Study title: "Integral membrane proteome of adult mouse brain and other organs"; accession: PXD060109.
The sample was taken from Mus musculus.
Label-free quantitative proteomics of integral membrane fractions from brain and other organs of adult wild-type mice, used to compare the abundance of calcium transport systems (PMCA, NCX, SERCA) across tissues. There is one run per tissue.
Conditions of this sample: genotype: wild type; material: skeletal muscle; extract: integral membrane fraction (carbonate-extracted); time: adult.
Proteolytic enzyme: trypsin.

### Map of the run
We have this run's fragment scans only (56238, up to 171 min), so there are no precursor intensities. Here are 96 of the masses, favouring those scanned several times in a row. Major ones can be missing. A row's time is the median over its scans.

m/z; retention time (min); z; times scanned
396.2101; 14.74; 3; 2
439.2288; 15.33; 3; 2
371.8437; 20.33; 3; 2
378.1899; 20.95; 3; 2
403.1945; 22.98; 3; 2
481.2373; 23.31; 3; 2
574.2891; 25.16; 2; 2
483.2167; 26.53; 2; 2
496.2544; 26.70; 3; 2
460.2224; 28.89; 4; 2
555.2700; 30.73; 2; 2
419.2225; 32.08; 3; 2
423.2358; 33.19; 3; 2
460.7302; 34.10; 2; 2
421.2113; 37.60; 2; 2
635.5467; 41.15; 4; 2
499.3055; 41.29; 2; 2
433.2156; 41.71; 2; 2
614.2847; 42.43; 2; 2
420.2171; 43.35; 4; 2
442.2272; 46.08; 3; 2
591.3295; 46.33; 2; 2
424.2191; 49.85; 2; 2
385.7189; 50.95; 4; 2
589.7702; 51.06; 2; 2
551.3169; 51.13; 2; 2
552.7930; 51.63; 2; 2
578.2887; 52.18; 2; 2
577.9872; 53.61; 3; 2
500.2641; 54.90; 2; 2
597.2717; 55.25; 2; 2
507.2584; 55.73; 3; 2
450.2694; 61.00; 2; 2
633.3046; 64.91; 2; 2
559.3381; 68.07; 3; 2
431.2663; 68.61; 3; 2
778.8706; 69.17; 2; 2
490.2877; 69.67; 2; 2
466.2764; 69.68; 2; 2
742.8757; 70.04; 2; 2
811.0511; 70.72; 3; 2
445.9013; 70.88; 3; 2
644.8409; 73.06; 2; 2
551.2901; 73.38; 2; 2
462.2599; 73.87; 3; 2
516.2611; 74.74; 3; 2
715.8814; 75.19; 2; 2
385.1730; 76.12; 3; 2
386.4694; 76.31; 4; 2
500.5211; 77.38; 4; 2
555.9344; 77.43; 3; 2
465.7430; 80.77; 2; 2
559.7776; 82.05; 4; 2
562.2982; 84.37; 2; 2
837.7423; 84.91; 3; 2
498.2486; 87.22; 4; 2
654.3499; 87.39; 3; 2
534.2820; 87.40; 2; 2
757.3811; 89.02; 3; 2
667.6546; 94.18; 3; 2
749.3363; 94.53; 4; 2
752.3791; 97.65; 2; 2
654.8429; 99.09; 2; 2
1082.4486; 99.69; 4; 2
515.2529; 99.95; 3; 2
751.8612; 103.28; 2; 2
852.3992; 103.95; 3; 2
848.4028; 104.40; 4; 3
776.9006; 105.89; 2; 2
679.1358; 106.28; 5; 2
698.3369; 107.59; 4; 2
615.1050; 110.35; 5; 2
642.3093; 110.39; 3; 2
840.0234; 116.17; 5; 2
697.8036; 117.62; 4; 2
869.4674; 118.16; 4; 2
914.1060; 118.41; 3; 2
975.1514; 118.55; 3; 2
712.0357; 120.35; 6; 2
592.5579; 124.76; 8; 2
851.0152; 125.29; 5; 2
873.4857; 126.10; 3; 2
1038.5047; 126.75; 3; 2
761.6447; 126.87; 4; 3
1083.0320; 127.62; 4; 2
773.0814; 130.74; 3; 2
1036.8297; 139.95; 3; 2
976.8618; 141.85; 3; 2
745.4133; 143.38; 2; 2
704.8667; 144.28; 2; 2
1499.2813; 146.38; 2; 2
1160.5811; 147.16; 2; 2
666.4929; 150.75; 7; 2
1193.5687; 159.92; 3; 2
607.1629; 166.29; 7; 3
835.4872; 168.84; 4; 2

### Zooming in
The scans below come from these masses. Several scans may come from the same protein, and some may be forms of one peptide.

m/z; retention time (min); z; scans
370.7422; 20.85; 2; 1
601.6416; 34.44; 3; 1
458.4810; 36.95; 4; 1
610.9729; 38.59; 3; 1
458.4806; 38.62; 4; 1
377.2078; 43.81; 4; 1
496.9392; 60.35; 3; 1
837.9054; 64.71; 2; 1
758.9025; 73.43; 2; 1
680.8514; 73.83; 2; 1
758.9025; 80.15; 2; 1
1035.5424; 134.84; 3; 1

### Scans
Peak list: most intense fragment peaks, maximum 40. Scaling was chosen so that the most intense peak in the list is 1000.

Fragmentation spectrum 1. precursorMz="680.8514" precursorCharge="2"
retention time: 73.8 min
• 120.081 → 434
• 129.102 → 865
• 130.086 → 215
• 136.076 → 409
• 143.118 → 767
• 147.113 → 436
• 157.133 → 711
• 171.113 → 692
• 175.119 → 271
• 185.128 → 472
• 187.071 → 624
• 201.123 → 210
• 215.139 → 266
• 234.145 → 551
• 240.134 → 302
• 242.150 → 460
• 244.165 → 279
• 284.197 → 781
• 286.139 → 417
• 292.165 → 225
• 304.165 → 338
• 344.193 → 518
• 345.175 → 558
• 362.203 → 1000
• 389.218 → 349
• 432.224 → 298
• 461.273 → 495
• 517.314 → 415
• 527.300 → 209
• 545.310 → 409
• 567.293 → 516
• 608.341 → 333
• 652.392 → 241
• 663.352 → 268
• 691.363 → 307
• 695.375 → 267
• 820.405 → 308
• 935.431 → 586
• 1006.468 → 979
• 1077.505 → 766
Annotated peaks: {"147.113": "y1 +K", "691.363": "y7", "820.405": "y8 +E", "935.431": "y9 +D", "1006.468": "y10 +A", "1077.505": "y11 +A", "171.113": "b2 +GI", "284.197": "b3 +L", "129.102": "y1-H2O", "130.086": "y1-NH3", "201.123": "y2-NH3", "143.118": "a2"}
Putative IDs:
* GILAADES[Formyl]TGSIAK - 35%
* GILAADESTGS[Formyl]IAK - 35%
* GILAADEST[Formyl]GSIAK - 20%
From: Fructose-bisphosphate aldolase A (Aldoa, P05064)

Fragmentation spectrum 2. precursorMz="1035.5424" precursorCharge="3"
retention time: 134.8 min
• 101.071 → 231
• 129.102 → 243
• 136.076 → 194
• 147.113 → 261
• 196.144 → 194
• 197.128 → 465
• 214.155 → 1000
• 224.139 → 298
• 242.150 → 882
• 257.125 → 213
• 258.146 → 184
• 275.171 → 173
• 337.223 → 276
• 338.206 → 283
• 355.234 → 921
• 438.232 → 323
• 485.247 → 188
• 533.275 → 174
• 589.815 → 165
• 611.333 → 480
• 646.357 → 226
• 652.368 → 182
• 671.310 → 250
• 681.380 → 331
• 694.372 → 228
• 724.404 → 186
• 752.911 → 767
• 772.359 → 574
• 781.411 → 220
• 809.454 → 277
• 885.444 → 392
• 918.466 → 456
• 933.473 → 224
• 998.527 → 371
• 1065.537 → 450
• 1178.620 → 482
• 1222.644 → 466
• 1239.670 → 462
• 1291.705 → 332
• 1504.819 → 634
Annotated peaks: {"147.113": "y1 +K", "275.171": "y2 +Q", "438.232": "y3 +Y", "652.368": "y5 +TL", "781.411": "y6 +E", "918.466": "y7 +H", "1065.537": "y8 +F", "533.275": "y8²⁺", "1178.620": "y9 +L", "589.815": "y9²⁺", "1291.705": "y10 +I", "646.357": "y10²⁺", "724.404": "y12²⁺ +GV", "1504.819": "y13 +G", "752.911": "y13²⁺", "809.454": "y14²⁺ +I", "933.473": "y16²⁺ +PC[Trioxidation]", "242.150": "b2 +QL", "355.234": "b3 +L", "1239.670": "b11", "129.102": "y1-H2O", "258.146": "y2-NH3", "224.139": "b2-H2O", "337.223": "b3-H2O", "338.206": "b3-NH3", "1222.644": "b11-NH3", "611.333": "b11-H2O²⁺", "101.071": "a1", "214.155": "a2", "485.247": "int. DRVN", "136.076": "immonium Y"}
Putative IDs:
* QLLLTADDRVNPC[Trioxidation]IGGVILFHETLYQK - 85%
From: Fructose-bisphosphate aldolase A (Aldoa, P05064)

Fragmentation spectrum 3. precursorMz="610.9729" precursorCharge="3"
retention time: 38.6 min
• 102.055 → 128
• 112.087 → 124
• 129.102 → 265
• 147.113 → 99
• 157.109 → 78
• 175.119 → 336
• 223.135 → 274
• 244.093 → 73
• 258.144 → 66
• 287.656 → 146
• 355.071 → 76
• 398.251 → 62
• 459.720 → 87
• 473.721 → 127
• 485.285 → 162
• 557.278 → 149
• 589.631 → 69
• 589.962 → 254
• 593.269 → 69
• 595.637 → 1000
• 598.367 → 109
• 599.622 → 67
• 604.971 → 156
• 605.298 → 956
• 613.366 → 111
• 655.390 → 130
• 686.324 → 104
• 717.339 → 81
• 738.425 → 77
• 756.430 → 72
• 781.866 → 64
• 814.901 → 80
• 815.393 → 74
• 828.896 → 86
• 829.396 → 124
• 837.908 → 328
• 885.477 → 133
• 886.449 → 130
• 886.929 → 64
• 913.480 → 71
Annotated peaks: {"175.119": "y1 +R", "223.135": "y3²⁺ +NR", "287.656": "y4²⁺ +E", "473.721": "y7²⁺ +NT[Formyl]E", "717.339": "y12²⁺", "837.908": "y14²⁺ +LQ", "398.251": "b3 +RLQ", "485.285": "b4 +S", "598.367": "b5 +I", "655.390": "b6 +G", "756.430": "b7 +T", "885.477": "b8 +E", "828.896": "b14²⁺", "157.109": "y1-H2O", "557.278": "y4-NH3", "686.324": "y5-NH3", "829.396": "y14-NH3²⁺", "738.425": "b7-H2O", "604.971": "parent-H2O³⁺", "605.298": "parent-NH3³⁺", "244.093": "int. EN", "258.144": "int. SIG", "102.055": "immonium E", "112.087": "immonium R-NH3"}
Putative IDs:
* RLQSIGTENT[Formyl]EENRR - 85%
From: Fructose-bisphosphate aldolase A (Aldoa, P05064)

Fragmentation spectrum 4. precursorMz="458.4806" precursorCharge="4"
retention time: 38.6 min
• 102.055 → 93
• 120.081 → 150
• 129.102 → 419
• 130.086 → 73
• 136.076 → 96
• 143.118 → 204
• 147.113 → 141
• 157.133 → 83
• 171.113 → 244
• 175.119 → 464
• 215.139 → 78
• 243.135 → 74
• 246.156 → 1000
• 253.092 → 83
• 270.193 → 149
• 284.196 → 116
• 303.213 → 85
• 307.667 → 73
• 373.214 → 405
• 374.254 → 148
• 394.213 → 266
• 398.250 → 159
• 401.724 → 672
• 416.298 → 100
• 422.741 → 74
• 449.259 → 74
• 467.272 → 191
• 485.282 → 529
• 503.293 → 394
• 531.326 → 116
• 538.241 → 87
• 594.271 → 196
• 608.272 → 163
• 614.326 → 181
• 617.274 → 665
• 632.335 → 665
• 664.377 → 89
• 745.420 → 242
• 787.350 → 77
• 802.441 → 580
Annotated peaks: {"175.119": "y1 +R", "538.241": "y8²⁺", "617.274": "y10²⁺ +GT", "270.193": "b2 +RL", "398.250": "b3 +Q", "485.282": "b4 +S", "608.272": "y10-H2O²⁺", "467.272": "b4-H2O", "102.055": "immonium E"}
Putative IDs:
* RLQSIGTENT[Formyl]EENRR - 30%
From: Fructose-bisphosphate aldolase A (Aldoa, P05064), if the peptide is right

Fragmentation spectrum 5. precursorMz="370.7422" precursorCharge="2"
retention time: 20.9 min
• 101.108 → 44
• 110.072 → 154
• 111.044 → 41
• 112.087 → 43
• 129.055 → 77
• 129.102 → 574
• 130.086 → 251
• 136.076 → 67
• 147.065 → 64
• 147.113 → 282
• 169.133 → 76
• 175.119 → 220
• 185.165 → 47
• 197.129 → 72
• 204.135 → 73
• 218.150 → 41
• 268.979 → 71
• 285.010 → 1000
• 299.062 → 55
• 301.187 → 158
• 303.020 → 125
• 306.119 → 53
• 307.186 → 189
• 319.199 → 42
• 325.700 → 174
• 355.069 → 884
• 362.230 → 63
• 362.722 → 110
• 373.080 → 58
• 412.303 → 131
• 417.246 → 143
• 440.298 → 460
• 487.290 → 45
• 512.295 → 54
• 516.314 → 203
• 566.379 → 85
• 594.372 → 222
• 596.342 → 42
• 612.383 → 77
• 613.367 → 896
Annotated peaks: {"147.113": "y1 +K", "204.135": "y2 +G", "301.187": "y3 +P", "440.298": "b4", "594.372": "b6 +PG", "129.102": "y1-H2O", "130.086": "y1-NH3", "412.303": "a4", "566.379": "a6", "362.230": "parent-NH3²⁺", "101.108": "immonium K", "112.087": "immonium R-NH3"}
Putative IDs:
* RIVAPGK - 85%
From: Fructose-bisphosphate aldolase A (Aldoa, P05064)

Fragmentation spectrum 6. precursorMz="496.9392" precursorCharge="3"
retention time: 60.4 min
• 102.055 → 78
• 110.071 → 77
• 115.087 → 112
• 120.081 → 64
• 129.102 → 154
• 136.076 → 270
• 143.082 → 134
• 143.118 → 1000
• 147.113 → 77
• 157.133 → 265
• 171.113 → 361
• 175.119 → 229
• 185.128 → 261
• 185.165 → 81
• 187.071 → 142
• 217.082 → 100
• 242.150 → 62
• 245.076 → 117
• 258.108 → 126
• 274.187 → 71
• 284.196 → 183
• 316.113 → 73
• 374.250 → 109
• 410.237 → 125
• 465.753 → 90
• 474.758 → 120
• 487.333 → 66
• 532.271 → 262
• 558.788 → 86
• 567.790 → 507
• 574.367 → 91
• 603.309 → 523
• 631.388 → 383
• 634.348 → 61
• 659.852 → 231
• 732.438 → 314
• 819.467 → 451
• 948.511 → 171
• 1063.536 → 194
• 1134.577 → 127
Annotated peaks: {"175.119": "y1 +R", "374.250": "y3 +AK", "487.333": "y4 +I", "574.367": "y5 +S", "631.388": "y6 +G", "732.438": "y7 +T", "819.467": "y8 +S", "410.237": "y8²⁺", "948.511": "y9 +E", "474.758": "y9²⁺", "1063.536": "y10 +D", "532.271": "y10²⁺", "1134.577": "y11 +A", "567.790": "y11²⁺", "603.309": "y12²⁺ +A", "659.852": "y13²⁺ +L", "171.113": "b2 +GI", "284.196": "b3 +L", "465.753": "y9-H2O²⁺", "558.788": "y11-H2O²⁺", "143.118": "a2", "115.087": "int. AA-CO", "143.082": "int. AA", "157.133": "int. LA-CO", "185.128": "int. LA", "187.071": "int. AD", "217.082": "int. ES", "245.076": "int. DE", "258.108": "int. AAD", "316.113": "int. ADE", "102.055": "immonium E"}
Putative IDs:
* GILAADESTGSIAKR - 99%
From: Fructose-bisphosphate aldolase A (Aldoa, P05064)

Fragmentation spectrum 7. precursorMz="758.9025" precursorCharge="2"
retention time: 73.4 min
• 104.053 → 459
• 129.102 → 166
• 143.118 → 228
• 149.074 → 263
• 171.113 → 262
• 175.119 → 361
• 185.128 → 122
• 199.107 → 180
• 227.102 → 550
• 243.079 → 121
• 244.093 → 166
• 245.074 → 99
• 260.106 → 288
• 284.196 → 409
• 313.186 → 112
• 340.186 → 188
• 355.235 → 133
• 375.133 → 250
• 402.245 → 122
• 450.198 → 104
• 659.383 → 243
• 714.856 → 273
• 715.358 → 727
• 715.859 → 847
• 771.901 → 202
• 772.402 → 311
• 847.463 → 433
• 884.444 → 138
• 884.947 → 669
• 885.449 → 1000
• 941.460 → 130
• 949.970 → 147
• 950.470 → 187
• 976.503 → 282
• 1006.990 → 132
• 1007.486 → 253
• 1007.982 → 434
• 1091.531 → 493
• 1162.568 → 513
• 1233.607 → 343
Against scan 6, the neutral mass is about 27.99 Da heavier. The peaks in common include that scan's b2, b3 and y1. Shifted by that mass: that scan's y3 to 402.245, y6 to 659.383, y8 to 847.463, y9 to 976.503, y10 to 1091.531.
Annotated peaks: {"175.119": "y1 +R", "402.245": "y3 +AK[Formyl]", "659.383": "y6 +GSI", "847.463": "y8 +ST", "976.503": "y9 +E", "1091.531": "y10 +D", "1162.568": "y11 +A", "1233.607": "y12 +A", "171.113": "b2 +GI", "284.196": "b3 +L", "355.235": "b4 +A", "143.118": "a2"}
Putative IDs:
* GILAADESTGSIAK[Formyl]R - 90%
From: Fructose-bisphosphate aldolase A (Aldoa, P05064)

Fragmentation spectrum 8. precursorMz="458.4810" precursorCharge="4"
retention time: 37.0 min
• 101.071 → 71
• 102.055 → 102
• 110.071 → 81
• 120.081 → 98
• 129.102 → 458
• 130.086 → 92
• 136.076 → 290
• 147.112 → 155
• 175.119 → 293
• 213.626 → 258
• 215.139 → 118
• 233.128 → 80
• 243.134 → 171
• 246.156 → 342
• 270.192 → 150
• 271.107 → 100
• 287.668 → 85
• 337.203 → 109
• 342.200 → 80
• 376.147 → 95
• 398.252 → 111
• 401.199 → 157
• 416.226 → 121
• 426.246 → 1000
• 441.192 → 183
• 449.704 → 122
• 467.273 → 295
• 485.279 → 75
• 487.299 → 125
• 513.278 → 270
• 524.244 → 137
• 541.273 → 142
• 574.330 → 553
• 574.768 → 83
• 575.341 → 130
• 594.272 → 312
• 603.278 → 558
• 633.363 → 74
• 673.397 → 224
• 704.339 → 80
Annotated peaks: none made
Putative IDs: unidentified

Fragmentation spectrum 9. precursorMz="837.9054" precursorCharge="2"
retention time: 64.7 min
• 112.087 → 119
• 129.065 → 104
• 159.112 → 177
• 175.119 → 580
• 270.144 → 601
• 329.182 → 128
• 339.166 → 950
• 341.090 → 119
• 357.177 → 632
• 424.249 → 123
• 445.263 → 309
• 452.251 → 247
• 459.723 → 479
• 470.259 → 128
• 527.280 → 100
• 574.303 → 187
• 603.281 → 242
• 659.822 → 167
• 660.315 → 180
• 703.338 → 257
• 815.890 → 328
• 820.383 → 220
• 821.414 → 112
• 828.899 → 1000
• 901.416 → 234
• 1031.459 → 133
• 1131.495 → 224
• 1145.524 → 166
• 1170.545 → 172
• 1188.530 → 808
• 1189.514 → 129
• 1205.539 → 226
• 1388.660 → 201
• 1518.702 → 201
Annotated peaks: {"175.119": "y1 +R", "445.263": "y3 +NR", "574.303": "y4 +E", "703.338": "y5 +E", "459.723": "y7²⁺ +NT", "1205.539": "y10 +GTE", "603.281": "y10²⁺", "659.822": "y11²⁺ +I", "270.144": "b2 +[Formyl]-LQ", "357.177": "b3 +S", "470.259": "b4 +I", "527.280": "b5 +G", "901.416": "y7-NH3", "1131.495": "y9-NH3", "1188.530": "y10-NH3", "1388.660": "y12-NH3", "339.166": "b3-H2O", "452.251": "b4-H2O", "329.182": "a3", "828.899": "parent-H2O²⁺", "112.087": "immonium R-NH3"}
Putative IDs:
* [Formyl]-LQSIGTENTEENRR - 90%
From: Fructose-bisphosphate aldolase A (Aldoa, P05064)

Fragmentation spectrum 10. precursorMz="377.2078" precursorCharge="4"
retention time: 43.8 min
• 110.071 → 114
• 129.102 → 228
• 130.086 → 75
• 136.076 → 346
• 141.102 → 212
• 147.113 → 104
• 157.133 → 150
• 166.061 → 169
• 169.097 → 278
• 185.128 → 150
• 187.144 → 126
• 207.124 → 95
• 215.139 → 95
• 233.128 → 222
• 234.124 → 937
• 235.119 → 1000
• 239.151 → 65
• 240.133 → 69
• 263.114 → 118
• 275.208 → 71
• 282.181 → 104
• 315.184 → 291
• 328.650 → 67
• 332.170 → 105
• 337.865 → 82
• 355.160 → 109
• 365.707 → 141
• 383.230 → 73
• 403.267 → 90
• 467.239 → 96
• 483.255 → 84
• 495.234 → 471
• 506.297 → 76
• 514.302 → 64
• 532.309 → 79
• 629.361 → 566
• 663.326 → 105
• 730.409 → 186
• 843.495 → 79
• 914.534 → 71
Annotated peaks: {"147.113": "y1 +K", "275.208": "y2 +K", "403.267": "y3 +Q", "532.309": "y4 +E", "629.361": "y5 +P", "315.184": "y5²⁺", "730.409": "y6 +T", "365.707": "y6²⁺", "843.495": "y7 +L", "914.534": "y8 +A", "506.297": "y9²⁺ +P", "337.865": "y9³⁺", "235.119": "b2 +PH", "332.170": "b3 +P", "495.234": "b4 +Y", "663.326": "b6 +PA", "129.102": "y1-H2O", "130.086": "y1-NH3", "514.302": "y4-H2O", "207.124": "a2", "467.239": "a4", "141.102": "int. PA-CO", "157.133": "int. AL-CO", "169.097": "int. PA", "185.128": "int. AL", "187.144": "int. LT-CO", "215.139": "int. LT", "282.181": "int. PAL", "355.160": "int. PEQ", "383.230": "int. PALT", "483.255": "int. PEQK", "110.071": "immonium H", "136.076": "immonium Y"}
Putative IDs:
* PHPYPALTPEQKK - 99%
From: Fructose-bisphosphate aldolase A (Aldoa, P05064)

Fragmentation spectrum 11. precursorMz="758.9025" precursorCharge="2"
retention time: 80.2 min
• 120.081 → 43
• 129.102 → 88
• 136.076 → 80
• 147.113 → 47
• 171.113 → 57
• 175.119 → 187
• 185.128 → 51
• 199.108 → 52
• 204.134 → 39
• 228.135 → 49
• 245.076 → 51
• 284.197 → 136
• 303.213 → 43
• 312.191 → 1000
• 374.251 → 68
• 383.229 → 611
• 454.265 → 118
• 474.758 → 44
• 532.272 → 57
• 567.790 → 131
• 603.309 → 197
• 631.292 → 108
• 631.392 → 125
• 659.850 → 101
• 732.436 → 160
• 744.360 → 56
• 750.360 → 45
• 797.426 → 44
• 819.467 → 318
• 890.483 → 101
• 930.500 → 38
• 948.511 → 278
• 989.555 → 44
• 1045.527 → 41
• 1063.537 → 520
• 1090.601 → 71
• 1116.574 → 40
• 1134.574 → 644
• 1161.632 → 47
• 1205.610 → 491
Against scan 6, the neutral mass is about 27.99 Da heavier. Recurring here: scan 6's y9, y9²⁺, y10, y10²⁺, y11, y11²⁺, y12²⁺ and y13²⁺. Shifted by that mass: scan 6's b2 to 199.108, b3 to 312.191.
Annotated peaks: {"175.119": "y1 +R", "303.213": "y2 +K", "374.251": "y3 +A", "631.392": "y6 +GSI", "732.436": "y7 +T", "819.467": "y8 +S", "948.511": "y9 +E", "474.758": "y9²⁺", "1063.537": "y10 +D", "532.272": "y10²⁺", "1134.574": "y11 +A", "567.790": "y11²⁺", "1205.610": "y12 +A", "603.309": "y12²⁺", "659.850": "y13²⁺ +L", "199.108": "b2 +[Formyl]-GI", "312.191": "b3 +L", "383.229": "b4 +A", "454.265": "b5 +A", "930.500": "y9-H2O", "1045.527": "y10-H2O", "171.113": "a2", "284.197": "a3", "185.128": "int. LA", "245.076": "int. DE"}
Putative IDs:
* [Formyl]-GILAADESTGSIAKR - 90%
From: Fructose-bisphosphate aldolase A (Aldoa, P05064)

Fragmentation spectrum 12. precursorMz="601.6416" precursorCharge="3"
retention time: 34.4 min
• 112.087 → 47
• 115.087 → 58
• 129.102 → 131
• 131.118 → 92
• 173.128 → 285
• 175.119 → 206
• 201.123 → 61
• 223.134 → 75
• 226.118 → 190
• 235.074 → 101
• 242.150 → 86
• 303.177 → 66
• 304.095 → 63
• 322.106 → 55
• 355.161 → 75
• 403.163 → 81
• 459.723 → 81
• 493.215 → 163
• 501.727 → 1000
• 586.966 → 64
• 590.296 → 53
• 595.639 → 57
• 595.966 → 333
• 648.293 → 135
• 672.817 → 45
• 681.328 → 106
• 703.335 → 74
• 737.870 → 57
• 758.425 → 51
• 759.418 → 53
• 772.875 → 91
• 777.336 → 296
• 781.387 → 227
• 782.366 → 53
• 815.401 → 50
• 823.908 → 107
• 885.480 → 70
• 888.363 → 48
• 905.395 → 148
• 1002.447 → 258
Relative to scan 3, the neutral mass is about 27.99 Da lighter. Recurring here: that scan's b8, y1 and y3²⁺. Moved by the same mass, divided by the ion's charge: that scan's y7²⁺ to 459.723, y14²⁺ to 823.908.
Annotated peaks: {"175.119": "y1 +R", "223.134": "y3²⁺ +NR", "459.723": "y7²⁺", "823.908": "y14²⁺", "885.480": "b8", "815.401": "y14-NH3²⁺", "595.639": "parent-H2O³⁺", "595.966": "parent-NH3³⁺", "112.087": "immonium R-NH3"}
Putative IDs:
* RLQSIGTENTEENRR - 90%
From: Fructose-bisphosphate aldolase A (Aldoa, P05064)
Probable second peptide in the scan: SLPQESEEQR, 2+, precursor 601.79. Ions: b2 201.123, y2 303.177, y5 648.293, y6 777.336, y7 905.395, y8 1002.447

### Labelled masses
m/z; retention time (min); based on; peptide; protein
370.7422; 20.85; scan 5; RIVAPGK; Aldoa
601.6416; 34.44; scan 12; RLQSIGTENTEENRR; Aldoa
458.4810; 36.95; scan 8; unknown; -
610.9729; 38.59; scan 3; RLQSIGTENT[Formyl]EENRR; Aldoa
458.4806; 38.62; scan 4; RLQSIGTENT[Formyl]EENRR (only a guess); Aldoa, if the peptide is right
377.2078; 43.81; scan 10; PHPYPALTPEQKK; Aldoa
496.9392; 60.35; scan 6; GILAADESTGSIAKR; Aldoa
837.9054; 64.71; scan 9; [Formyl]-LQSIGTENTEENRR; Aldoa
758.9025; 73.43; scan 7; GILAADESTGSIAK[Formyl]R; Aldoa
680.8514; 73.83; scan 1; GILAADES[Formyl]TGSIAK (site uncertain); Aldoa
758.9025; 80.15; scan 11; [Formyl]-GILAADESTGSIAKR; Aldoa
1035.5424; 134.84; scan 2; QLLLTADDRVNPC[Trioxidation]IGGVILFHETLYQK; Aldoa

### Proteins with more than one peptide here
- Scans 1, 2, 3, 5, 6, 7, 9, 10, 11 and 12: 7 peptides of Fructose-bisphosphate aldolase A (Aldoa, P05064). These scans cover residues 2-14, 22-57 and 61-87 of its 364 residues. Scan 4 may belong here too.